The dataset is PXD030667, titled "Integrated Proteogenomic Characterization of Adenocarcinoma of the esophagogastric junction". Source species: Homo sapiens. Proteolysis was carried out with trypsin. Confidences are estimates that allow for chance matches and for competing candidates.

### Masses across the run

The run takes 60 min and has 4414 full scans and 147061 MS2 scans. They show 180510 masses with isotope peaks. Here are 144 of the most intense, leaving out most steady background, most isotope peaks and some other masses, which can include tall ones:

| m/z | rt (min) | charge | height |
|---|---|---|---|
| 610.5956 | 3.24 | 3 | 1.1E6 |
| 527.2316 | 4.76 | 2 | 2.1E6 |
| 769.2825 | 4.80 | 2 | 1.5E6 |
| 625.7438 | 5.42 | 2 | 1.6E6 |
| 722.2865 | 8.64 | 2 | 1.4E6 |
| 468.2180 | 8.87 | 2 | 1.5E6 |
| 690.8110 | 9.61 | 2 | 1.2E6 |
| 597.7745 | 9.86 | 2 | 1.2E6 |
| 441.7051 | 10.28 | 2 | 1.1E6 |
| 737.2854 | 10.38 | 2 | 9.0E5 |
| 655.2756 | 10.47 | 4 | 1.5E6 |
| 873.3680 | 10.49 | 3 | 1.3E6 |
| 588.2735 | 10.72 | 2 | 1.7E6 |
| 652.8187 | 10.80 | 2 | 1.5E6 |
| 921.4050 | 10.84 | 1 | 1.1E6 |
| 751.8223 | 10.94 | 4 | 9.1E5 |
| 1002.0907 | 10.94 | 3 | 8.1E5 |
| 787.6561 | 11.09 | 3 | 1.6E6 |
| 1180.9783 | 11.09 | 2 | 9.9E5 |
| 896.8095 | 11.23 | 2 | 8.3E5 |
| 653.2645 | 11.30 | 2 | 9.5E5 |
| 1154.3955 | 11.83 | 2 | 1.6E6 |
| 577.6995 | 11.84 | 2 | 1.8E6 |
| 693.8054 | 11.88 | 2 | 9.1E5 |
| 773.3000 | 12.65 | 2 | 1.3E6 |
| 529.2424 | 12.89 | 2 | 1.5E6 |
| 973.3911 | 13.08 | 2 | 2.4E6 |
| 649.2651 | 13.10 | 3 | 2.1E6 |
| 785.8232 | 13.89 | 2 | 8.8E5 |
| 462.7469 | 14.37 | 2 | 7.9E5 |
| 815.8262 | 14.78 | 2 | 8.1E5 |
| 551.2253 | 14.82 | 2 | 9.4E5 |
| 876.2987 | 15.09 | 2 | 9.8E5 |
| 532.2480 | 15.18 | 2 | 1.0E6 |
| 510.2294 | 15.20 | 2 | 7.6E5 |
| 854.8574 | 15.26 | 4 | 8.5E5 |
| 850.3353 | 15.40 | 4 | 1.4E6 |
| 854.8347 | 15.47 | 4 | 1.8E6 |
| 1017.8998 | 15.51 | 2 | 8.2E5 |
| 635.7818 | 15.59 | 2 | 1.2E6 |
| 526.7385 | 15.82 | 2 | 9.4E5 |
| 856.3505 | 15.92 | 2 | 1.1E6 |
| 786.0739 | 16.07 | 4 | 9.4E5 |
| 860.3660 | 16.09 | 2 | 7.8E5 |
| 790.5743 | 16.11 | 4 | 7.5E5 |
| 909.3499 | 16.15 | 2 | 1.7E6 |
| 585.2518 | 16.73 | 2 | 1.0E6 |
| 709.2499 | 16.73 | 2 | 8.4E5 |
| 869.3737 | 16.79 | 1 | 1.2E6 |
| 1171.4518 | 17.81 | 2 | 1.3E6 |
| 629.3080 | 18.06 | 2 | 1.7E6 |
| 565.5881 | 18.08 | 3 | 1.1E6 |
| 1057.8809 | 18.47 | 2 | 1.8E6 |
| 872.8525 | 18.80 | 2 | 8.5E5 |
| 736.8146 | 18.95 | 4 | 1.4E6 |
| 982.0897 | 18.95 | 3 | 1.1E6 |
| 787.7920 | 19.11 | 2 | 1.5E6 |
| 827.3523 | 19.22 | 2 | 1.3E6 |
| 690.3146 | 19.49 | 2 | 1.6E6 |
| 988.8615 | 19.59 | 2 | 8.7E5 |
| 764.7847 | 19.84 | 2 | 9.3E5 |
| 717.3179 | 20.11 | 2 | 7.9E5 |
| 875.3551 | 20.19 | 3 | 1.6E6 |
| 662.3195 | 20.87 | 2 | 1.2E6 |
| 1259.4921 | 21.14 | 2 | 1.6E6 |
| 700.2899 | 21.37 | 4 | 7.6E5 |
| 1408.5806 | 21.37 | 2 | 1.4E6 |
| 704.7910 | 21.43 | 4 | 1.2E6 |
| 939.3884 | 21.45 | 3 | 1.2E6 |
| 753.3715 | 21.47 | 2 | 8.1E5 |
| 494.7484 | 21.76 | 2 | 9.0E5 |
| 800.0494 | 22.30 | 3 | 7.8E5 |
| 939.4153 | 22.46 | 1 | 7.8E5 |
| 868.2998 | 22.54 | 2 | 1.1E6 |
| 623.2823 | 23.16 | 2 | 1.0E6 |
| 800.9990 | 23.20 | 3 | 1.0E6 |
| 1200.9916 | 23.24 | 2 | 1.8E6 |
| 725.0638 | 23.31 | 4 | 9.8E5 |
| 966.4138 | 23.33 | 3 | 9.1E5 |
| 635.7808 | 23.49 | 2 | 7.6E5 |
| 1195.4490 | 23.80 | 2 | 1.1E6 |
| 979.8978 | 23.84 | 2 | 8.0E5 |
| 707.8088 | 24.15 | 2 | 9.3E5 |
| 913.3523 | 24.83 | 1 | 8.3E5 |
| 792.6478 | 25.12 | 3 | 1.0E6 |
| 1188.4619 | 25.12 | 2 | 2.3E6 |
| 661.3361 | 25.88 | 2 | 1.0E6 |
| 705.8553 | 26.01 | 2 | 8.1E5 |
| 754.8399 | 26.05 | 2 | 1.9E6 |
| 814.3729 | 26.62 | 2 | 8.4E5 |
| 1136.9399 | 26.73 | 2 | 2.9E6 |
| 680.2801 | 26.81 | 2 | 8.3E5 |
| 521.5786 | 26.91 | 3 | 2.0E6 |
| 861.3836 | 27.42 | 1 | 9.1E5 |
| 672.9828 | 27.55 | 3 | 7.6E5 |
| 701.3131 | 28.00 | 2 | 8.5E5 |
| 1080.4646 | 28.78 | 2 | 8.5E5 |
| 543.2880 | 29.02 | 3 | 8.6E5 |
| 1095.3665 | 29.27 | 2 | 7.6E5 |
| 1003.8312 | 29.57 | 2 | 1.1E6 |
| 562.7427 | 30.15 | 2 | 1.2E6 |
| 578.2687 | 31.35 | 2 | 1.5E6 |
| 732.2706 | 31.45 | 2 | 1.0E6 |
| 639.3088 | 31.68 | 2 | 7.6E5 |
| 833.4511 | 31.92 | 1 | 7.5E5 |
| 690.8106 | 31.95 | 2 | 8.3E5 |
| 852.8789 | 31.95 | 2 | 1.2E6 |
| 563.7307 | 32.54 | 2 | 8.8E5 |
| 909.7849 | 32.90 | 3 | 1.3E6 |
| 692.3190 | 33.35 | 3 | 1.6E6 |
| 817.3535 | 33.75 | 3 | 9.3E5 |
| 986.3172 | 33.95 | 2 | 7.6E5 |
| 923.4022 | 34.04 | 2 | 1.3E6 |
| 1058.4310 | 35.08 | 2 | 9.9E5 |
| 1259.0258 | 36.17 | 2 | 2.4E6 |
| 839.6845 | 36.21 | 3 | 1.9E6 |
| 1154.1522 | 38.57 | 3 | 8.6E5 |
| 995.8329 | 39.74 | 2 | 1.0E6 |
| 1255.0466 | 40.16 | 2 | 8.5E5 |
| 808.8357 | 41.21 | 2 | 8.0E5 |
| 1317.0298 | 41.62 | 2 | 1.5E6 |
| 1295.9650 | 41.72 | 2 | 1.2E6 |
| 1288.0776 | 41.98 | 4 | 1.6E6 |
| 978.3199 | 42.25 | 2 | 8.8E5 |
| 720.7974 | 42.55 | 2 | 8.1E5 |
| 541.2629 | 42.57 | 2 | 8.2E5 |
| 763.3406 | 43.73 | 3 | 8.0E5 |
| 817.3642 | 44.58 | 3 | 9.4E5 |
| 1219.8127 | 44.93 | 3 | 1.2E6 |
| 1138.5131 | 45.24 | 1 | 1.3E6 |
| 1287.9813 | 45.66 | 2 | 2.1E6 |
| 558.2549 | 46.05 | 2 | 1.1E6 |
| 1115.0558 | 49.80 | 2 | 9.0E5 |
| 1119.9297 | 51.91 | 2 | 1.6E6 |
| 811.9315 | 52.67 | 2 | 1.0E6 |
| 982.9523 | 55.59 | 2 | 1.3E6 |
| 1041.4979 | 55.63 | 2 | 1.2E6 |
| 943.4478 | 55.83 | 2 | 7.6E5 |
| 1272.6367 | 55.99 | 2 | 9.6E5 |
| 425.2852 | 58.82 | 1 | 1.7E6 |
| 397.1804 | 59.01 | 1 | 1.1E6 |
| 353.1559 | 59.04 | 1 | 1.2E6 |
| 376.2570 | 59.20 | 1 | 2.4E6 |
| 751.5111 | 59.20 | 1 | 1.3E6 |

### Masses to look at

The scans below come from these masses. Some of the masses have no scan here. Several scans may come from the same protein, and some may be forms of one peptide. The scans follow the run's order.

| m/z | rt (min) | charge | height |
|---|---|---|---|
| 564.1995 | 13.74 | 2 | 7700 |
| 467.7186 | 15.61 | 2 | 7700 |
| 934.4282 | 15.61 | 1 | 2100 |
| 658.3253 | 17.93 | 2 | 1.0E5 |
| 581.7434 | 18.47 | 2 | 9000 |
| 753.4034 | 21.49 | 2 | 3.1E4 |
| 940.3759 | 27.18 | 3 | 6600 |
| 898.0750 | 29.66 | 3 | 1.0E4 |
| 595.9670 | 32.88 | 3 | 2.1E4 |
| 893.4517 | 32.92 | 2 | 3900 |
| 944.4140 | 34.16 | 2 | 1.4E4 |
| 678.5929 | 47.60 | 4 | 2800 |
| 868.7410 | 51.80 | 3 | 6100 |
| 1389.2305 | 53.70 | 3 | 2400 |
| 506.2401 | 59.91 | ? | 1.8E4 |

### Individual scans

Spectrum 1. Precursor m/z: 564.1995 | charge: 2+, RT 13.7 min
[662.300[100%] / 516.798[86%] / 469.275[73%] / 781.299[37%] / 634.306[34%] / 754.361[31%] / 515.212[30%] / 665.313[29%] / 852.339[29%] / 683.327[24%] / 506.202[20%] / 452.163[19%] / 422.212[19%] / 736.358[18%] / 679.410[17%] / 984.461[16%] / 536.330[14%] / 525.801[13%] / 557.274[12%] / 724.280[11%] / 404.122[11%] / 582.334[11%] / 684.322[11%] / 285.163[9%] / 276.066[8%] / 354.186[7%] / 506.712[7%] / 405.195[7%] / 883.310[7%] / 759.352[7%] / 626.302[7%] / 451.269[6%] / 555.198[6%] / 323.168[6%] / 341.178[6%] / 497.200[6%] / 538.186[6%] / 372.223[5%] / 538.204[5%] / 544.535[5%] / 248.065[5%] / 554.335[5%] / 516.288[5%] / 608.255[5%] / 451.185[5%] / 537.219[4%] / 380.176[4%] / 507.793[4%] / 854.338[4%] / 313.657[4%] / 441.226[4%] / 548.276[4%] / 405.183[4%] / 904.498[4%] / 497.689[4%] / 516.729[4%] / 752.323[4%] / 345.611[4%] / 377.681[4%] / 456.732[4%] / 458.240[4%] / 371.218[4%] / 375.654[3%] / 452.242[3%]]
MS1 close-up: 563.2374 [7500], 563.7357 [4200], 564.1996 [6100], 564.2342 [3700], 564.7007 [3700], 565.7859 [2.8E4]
ID: DC[Carbamidomethyl]AGWSS[Phospho]HK
Posterior probability: 50%
Close rivals: DC[Carbamidomethyl]AGWS[Phospho]SHK (confidence 45%)
Protein: Syntenin-2 (SDCBP2, Q9H190)
Annotation (first sequence): {"b2": 276.066, "y5-H3PO4(2+)": 313.657, "y7-H3PO4(2+)": 377.681, "b4": 404.122, "y8-H2O(2+)": 497.689, "parent-H3PO4(2+)": 515.212, "y4": 538.204, "parent-H2O(2+)": 555.198, "y5-H3PO4": 626.302, "y6-H3PO4": 683.327, "y5": 724.280, "y7-H3PO4": 754.361, "y6": 781.299, "y7": 852.339, "b8-H3PO4": 883.310}

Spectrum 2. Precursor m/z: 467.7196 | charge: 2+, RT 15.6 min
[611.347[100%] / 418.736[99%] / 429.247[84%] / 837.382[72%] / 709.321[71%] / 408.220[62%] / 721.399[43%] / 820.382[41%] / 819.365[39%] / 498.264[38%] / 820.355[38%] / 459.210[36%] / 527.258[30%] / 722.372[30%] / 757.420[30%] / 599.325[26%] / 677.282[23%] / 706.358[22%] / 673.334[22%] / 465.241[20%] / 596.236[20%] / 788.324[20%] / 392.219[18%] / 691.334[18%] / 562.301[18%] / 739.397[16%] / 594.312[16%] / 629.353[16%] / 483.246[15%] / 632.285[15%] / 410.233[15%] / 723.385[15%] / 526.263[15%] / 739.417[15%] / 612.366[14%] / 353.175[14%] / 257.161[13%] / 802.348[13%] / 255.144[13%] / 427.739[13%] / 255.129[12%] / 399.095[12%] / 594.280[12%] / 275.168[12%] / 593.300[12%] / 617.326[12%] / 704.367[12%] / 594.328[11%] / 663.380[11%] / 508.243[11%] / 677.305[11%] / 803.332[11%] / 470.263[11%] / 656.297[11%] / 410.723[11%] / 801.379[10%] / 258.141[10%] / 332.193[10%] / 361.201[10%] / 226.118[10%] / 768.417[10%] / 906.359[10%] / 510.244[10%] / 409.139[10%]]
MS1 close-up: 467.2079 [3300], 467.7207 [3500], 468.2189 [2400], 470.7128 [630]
ID: PQLS[Phospho]PGQK
Posterior probability: 99%
Close rivals: none in contention
Protein: Neutrophil cytosol factor 2 (NCF2, P19878)
Annotation: {"b2": 226.118, "y2-NH3": 258.141, "y2": 275.168, "y3": 332.193, "b4-H3PO4": 408.220, "parent-H3PO4(2+)": 418.736, "y4": 429.247, "parent-NH3(2+)": 459.210, "y5-H3PO4": 498.264, "b6-H3PO4": 562.301, "y5": 596.236, "y6-H3PO4": 611.347, "y6": 709.321, "y7-H3PO4": 739.417, "b7": 788.324, "y7-H2O": 819.365, "y7-NH3": 820.355, "y7": 837.382}

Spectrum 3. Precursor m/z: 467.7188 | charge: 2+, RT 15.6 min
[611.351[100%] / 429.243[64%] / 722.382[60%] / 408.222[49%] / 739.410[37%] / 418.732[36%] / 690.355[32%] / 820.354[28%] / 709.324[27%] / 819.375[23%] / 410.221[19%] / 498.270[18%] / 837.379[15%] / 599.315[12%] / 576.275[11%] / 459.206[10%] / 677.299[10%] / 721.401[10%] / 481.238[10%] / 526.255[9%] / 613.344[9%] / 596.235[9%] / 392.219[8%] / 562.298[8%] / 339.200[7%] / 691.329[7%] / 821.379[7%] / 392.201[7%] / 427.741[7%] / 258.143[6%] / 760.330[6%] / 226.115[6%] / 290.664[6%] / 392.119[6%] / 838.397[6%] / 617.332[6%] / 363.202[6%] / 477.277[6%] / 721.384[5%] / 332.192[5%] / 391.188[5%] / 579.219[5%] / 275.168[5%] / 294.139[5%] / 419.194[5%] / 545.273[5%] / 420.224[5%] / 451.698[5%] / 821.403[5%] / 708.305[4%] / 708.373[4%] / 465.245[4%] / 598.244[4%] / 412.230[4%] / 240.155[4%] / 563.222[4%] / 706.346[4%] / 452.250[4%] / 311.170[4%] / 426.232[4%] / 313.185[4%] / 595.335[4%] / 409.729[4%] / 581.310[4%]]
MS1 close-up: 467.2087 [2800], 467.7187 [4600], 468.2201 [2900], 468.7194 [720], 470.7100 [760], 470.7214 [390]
Same precursor as scan 2 and at about the same time. Shared peaks include scan 2's b2, y2, y3, y4, y5, y6 and y7.
ID: PQLS[Phospho]PGQK
Posterior probability: 99%
Close rivals: none in contention
Protein: Neutrophil cytosol factor 2 (NCF2, P19878)
Annotation: {"b2": 226.115, "y2-NH3": 258.143, "y2": 275.168, "y3": 332.192, "b3": 339.200, "b4-H3PO4": 408.222, "parent-H3PO4(2+)": 418.732, "y7(2+)": 419.194, "y4": 429.243, "parent-NH3(2+)": 459.206, "y5-H3PO4": 498.270, "b6-H3PO4": 562.298, "y5-NH3": 579.219, "y5": 596.235, "y6-H3PO4": 611.351, "b7-H3PO4": 690.355, "y6": 709.324, "y7-H3PO4": 739.410, "y7-H2O": 819.375, "y7-NH3": 820.354, "y7": 837.379}

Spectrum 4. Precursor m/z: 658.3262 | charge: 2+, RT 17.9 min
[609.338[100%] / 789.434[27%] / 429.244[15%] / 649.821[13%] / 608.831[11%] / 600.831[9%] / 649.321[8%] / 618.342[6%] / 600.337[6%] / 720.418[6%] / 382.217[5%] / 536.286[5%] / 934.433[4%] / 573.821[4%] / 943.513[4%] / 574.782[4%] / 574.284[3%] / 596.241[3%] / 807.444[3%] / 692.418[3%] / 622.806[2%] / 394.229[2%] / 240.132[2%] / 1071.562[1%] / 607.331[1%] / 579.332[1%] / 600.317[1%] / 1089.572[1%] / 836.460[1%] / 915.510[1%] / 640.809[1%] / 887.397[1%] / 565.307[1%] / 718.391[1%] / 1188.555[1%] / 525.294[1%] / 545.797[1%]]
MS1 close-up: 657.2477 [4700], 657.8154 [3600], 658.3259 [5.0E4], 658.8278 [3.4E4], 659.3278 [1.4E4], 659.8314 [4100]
Compared with scan 2, this peptide measures about 381.21 Da heavier. Recurring here: scan 2's y4 and y5. Moved by the same mass: scan 2's b2 to 607.331 (b6 here).
ID: APGRPQLS[Phospho]PGQK
Posterior probability: 99%
Close rivals: none in contention
Protein: Neutrophil cytosol factor 2 (NCF2, P19878)
Annotation: {"b4": 382.217, "y4": 429.244, "y10-H3PO4(2+)": 525.294, "b11-H3PO4(2+)": 536.286, "y11-H3PO4(2+)": 573.821, "y10(2+)": 574.284, "y10(2+) 13C": 574.782, "a6": 579.332, "y5": 596.241, "b6": 607.331, "parent-H3PO4(2+)": 609.338, "y11(2+)": 622.806, "parent-H2O(2+)": 649.321, "parent-NH3(2+)": 649.821, "a7": 692.418, "b7": 720.418, "b8-H3PO4": 789.434, "y8-H3PO4": 836.460, "b8": 887.397, "y8": 934.433, "b10-H3PO4": 943.513, "b11-H3PO4": 1071.562}

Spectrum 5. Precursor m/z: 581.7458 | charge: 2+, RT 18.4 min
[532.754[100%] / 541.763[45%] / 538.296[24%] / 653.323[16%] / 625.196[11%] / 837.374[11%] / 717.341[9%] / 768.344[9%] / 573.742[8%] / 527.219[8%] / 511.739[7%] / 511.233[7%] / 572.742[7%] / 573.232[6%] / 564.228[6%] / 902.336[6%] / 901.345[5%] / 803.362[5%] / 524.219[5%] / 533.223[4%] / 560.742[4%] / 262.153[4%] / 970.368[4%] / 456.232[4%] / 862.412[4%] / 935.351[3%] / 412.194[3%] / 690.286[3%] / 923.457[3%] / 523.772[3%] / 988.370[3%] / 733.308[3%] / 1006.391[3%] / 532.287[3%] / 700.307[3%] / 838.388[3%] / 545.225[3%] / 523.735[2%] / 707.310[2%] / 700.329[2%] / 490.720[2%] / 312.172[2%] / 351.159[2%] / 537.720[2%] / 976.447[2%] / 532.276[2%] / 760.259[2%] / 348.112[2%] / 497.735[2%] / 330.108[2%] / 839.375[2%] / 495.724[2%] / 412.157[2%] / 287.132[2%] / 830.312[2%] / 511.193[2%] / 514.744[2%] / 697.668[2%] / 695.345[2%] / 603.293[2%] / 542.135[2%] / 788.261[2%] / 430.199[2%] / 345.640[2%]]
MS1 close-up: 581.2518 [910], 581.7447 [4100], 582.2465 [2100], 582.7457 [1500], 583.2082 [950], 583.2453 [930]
ID: ARS[Phospho]DDYLSR
Posterior probability: 99%
Close rivals: none in contention
Protein: Rho GTPase-activating protein 23 (ARHGAP23, Q9P227)
Annotation: {"y2": 262.153, "b6-H3PO4(2+)": 345.640, "b4-H3PO4": 412.194, "b5-H3PO4": 527.219, "parent-H3PO4(2+)": 532.754, "y8-NH3(2+)": 537.720, "y4": 538.296, "parent-H2O(2+)": 572.742, "parent-NH3(2+)": 573.232, "b5": 625.196, "y5": 653.323, "b6-H3PO4": 690.286, "a6": 760.259, "y6": 768.344, "b6": 788.261, "b7-H3PO4": 803.362, "y7-H3PO4": 837.374, "b7": 901.345, "y7": 935.351, "b8-H2O": 970.368, "b8": 988.370}

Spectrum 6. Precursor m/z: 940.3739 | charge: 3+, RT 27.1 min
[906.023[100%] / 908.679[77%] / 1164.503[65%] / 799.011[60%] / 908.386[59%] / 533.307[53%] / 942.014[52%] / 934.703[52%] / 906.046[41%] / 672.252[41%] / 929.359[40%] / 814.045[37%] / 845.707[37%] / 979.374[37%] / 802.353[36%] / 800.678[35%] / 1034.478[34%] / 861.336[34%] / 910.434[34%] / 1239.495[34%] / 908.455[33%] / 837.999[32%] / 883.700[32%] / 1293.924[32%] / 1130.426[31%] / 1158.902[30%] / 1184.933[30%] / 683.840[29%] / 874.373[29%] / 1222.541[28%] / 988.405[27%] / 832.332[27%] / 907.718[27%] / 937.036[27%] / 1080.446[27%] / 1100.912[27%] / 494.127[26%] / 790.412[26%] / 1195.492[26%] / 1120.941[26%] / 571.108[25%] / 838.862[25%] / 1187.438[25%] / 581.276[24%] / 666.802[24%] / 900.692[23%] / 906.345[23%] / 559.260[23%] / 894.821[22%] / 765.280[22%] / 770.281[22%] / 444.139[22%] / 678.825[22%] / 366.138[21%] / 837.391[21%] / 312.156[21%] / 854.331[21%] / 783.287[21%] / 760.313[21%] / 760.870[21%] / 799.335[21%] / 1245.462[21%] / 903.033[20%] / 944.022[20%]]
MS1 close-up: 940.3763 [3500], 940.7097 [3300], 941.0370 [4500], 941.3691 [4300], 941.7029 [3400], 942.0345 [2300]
ID: YYS[Phospho]PC[Carbamidomethyl]EEHPAETNQNEGAESGTIR
Posterior probability: 60%
Close rivals: YY[Phospho]SPC[Carbamidomethyl]EEHPAETNQNEGAESGTIR (confidence 30%)
Protein: Rho guanine nucleotide exchange factor 35 (ARHGEF35, A5YM69)
Annotation (first sequence): {"b3": 494.127, "y5": 533.307, "y11(2+)": 581.276, "y8": 790.412, "y16(2+)": 837.391, "parent-H3PO4(3+)": 907.718, "parent-NH3(3+)": 934.703, "b20(2+)": 1187.438}

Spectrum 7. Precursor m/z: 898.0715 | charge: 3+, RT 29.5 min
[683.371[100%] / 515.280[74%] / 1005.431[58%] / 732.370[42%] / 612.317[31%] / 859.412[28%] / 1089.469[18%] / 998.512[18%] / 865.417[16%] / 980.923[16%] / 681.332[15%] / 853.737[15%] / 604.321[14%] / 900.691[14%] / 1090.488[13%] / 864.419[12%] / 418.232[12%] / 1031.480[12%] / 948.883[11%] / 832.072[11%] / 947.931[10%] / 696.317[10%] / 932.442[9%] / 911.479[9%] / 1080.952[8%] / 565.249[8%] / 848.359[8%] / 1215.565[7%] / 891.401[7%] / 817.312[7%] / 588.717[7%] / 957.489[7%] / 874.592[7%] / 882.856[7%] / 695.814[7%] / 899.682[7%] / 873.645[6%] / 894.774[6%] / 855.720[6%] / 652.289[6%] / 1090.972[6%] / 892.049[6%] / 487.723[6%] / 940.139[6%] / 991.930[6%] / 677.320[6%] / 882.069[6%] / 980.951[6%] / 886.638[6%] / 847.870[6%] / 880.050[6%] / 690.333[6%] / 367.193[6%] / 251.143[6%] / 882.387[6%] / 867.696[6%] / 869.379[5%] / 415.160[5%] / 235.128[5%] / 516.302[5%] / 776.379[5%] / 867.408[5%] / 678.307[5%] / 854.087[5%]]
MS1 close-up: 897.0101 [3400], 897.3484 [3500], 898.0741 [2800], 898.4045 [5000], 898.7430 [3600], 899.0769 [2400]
ID: IHPQQQPQEESS[Phospho]PQSDIPAPPSSK
Posterior probability: 85%
Close rivals: IHPQQQPQEES[Phospho]SPQSDIPAPPSSK (confidence 10%)
Protein: Neutrophil cytosol factor 2 (NCF2, P19878)
Annotation (first sequence): {"y4": 418.232, "y5": 515.280, "b5": 604.321, "y12(2+)": 612.317, "y7": 683.371, "y14-H3PO4(2+)": 690.333, "y13(2+)": 695.814, "y13(2+) 13C": 696.317, "b6": 732.370, "b14(2+)": 847.870, "parent-H3PO4(3+)": 865.417, "b15-H2O(2+)": 882.387, "b15-NH3(2+)": 882.856, "y9": 911.479, "b16(2+)": 948.883, "b8": 957.489, "y18(2+)": 980.923, "y10": 998.512, "b17(2+)": 1005.431, "b19-NH3(2+)": 1080.952, "b19(2+)": 1089.469, "b10": 1215.565}

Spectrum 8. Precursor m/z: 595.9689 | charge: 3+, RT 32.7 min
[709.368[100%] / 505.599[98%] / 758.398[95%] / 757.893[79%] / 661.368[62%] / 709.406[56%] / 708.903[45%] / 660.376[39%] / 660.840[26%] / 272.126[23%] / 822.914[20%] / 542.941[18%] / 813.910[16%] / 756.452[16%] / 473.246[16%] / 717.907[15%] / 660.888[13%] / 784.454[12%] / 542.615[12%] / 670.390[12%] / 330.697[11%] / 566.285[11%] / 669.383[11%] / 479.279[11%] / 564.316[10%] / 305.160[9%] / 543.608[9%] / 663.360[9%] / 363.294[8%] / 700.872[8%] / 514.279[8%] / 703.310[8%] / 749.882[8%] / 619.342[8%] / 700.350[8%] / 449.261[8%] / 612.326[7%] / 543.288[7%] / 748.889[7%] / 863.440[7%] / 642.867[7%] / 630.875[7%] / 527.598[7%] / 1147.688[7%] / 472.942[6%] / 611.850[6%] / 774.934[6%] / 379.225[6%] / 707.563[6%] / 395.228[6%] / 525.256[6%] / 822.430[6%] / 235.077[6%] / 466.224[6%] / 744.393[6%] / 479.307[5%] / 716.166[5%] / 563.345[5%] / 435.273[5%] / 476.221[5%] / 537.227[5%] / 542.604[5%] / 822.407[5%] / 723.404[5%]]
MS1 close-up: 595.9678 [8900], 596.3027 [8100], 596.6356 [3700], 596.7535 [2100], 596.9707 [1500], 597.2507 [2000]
ID: AAEPPPRPKT[Phospho]PEIFR
Posterior probability: 99%
Close rivals: none in contention
Protein: Neutrophil cytosol factor 2 (NCF2, P19878)
Annotation: {"b3": 272.126, "y2-NH3": 305.160, "y3": 435.273, "b5": 466.224, "internal PRPK": 479.307, "y12(3+)": 505.599, "b10-H3PO4(2+)": 514.279, "y8-H2O(2+)": 525.256, "y4": 564.316, "y10-H3PO4(2+)": 611.850, "y9(2+)": 612.326, "y11-H3PO4(2+)": 660.376, "y10(2+)": 660.840, "y5": 661.368, "y12-H3PO4(2+)": 708.903, "y11(2+)": 709.368, "y12-H3PO4(2+) 13C": 709.406, "y6-H3PO4": 744.393, "y12-H2O(2+)": 748.889, "y12(2+)": 757.893, "y12(2+) 13C": 758.398, "y13-NH3(2+)": 813.910, "y13(2+)": 822.430}

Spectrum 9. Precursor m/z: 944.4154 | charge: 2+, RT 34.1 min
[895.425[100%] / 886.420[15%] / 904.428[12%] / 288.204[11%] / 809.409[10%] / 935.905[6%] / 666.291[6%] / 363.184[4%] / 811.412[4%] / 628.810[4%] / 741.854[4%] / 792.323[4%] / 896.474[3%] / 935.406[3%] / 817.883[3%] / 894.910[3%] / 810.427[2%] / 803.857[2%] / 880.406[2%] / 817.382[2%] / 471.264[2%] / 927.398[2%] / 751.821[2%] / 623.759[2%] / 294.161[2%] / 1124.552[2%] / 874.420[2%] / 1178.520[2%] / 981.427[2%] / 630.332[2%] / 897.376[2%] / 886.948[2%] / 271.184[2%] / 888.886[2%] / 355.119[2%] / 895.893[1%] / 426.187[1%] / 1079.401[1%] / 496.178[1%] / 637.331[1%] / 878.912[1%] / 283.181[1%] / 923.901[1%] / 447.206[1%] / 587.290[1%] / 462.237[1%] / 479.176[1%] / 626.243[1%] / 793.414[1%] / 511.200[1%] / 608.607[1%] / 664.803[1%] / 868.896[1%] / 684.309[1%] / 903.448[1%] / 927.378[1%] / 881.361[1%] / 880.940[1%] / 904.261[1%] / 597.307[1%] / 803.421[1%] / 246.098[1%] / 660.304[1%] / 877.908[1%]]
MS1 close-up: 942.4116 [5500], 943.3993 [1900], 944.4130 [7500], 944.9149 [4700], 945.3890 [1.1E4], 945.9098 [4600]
ID: RHS[Phospho]TSDLSDATFSDIR
Posterior probability: 65%
Close rivals: RHSTS[Phospho]DLSDATFSDIR (confidence 20%); RHST[Phospho]SDLSDATFSDIR (confidence 5%)
Protein: Rho GTPase-activating protein 23 (ARHGAP23, Q9P227)
Annotation (first sequence): {"y2": 288.204, "b2": 294.161, "b3-H3PO4": 363.184, "b11(2+)": 626.243, "y5": 637.331, "b6-H3PO4": 666.291, "b14-H3PO4(2+)": 751.821, "y7": 809.409, "y15-H3PO4(2+)": 817.382, "y15-H3PO4(2+) 13C": 817.883, "parent-H3PO4(2+)": 895.425, "parent-H2O(2+)": 935.406, "parent-NH3(2+)": 935.905, "b9-H3PO4": 981.427, "b9": 1079.401, "y10": 1124.552}

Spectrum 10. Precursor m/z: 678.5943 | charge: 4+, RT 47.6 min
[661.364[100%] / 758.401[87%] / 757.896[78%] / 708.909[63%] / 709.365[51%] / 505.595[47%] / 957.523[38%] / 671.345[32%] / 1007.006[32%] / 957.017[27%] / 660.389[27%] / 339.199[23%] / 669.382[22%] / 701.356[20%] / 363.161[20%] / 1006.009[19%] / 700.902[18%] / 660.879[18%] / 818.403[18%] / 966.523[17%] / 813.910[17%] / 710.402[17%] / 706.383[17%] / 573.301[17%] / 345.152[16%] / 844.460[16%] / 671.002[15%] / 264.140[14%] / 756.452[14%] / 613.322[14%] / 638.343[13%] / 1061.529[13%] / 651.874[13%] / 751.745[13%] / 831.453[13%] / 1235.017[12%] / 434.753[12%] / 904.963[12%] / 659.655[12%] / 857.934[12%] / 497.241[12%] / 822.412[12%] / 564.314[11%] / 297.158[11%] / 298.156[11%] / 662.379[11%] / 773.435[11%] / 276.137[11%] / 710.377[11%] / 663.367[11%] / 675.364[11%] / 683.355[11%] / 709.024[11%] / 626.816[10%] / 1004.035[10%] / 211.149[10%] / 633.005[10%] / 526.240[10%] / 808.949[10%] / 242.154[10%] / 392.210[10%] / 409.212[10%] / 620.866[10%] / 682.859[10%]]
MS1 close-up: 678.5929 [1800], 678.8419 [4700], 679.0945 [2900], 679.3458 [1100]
Relative to scan 8, this peptide measures about 925.46 Da heavier. Recurring here: that scan's y4, y5, y11(2+), y12(2+), y12(3+) and y13(2+).
ID: SGFAPLQPQAAEPPPRPKT[Phospho]PEIFR
Posterior probability: 90%
Close rivals: none in contention
Protein: Neutrophil cytosol factor 2 (NCF2, P19878)
Annotation: {"internal PLQ": 339.199, "b4-H2O": 345.152, "b4": 363.161, "y12(3+)": 505.595, "y4": 564.314, "b6": 573.301, "y11-H3PO4(2+)": 660.389, "y5": 661.364, "y17(3+)": 671.002, "b7-H2O": 683.355, "b7": 701.356, "y12-H3PO4(2+)": 708.909, "y11(2+)": 709.365, "y12(2+)": 757.896, "y12(2+) 13C": 758.401, "y13-H3PO4(2+)": 773.435, "y14-H3PO4(2+)": 808.949, "b16-H2O(2+)": 813.910, "y13(2+)": 822.412, "y15-H3PO4(2+)": 844.460, "y14(2+)": 857.934, "y17-H3PO4(2+)": 957.017, "y17-H3PO4(2+) 13C": 957.523, "y17(2+)": 1006.009, "y18-NH3(2+)": 1061.529}

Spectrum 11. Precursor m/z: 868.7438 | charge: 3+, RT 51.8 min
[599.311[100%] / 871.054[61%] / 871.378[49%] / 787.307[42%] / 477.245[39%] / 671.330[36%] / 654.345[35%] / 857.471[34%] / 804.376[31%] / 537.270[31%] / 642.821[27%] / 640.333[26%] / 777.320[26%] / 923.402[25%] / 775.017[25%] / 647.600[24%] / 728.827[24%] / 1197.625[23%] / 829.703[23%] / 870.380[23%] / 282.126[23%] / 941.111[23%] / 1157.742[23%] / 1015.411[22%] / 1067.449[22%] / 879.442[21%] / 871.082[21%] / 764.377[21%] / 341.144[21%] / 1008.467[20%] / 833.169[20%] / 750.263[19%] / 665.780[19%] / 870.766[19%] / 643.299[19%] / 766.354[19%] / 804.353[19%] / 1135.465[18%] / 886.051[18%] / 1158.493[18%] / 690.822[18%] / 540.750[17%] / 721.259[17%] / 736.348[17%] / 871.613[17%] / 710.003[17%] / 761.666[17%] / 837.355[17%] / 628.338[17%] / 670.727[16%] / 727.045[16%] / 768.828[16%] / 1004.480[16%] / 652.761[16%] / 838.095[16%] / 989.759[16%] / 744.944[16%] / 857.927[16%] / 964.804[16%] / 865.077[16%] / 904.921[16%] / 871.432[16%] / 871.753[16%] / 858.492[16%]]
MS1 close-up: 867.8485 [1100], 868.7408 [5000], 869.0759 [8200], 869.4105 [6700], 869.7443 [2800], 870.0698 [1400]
ID: no peptide assigned

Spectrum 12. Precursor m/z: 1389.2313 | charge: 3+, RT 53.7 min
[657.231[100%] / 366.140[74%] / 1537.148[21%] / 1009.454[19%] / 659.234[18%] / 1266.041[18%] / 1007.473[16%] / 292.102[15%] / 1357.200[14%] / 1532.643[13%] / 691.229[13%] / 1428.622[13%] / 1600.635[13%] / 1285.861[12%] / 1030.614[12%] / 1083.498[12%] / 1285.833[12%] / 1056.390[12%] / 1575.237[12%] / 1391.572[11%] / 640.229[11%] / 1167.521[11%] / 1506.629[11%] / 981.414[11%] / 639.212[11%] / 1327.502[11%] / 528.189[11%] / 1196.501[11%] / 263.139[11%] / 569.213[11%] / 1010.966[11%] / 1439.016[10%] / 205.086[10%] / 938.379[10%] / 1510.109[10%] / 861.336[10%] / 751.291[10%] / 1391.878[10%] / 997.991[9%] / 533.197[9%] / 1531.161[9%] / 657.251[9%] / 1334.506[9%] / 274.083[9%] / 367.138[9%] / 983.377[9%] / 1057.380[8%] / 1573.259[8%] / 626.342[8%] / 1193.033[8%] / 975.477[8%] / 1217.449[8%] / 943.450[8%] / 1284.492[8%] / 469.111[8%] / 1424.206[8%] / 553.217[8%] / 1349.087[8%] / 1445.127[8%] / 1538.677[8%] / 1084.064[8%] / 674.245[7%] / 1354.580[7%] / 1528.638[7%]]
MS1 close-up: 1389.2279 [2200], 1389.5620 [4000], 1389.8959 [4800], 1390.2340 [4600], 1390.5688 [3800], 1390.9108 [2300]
ID: no confident match

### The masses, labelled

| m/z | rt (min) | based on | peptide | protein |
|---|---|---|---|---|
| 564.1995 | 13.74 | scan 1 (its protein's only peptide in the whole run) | DC[Carbamidomethyl]AGWSS[Phospho]HK (site uncertain) | SDCBP2 (rests on one peptide) |
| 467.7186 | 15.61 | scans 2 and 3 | PQLS[Phospho]PGQK | NCF2 |
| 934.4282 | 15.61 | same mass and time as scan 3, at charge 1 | PQLS[Phospho]PGQK | NCF2 |
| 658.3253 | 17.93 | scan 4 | APGRPQLS[Phospho]PGQK | NCF2 |
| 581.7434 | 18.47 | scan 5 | ARS[Phospho]DDYLSR | ARHGAP23 |
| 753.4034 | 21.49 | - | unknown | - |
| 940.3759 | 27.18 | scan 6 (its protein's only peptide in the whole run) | YYS[Phospho]PC[Carbamidomethyl]EEHPAETNQNEGAESGTIR (site uncertain) | ARHGEF35 (rests on one peptide) |
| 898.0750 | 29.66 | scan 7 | IHPQQQPQEESS[Phospho]PQSDIPAPPSSK (site uncertain) | NCF2 |
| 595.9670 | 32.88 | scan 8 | AAEPPPRPKT[Phospho]PEIFR | NCF2 |
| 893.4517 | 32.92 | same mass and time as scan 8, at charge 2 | AAEPPPRPKT[Phospho]PEIFR | NCF2 |
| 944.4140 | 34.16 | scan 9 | RHS[Phospho]TSDLSDATFSDIR (site uncertain) | ARHGAP23 |
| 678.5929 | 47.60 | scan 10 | SGFAPLQPQAAEPPPRPKT[Phospho]PEIFR | NCF2 |
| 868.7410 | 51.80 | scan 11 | unknown | - |
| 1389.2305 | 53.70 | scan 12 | unknown | - |
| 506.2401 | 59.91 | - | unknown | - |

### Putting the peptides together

- Scans 2, 3, 4, 7, 8 and 10: 5 peptides of Neutrophil cytosol factor 2 (NCF2, P19878). These scans cover residues 215-238 and 301-336 of its 526 residues.
- Scans 5 and 9: 2 peptides of Rho GTPase-activating protein 23 (ARHGAP23, Q9P227). These scans cover residues 349-357 and 675-690 of its 1491 residues.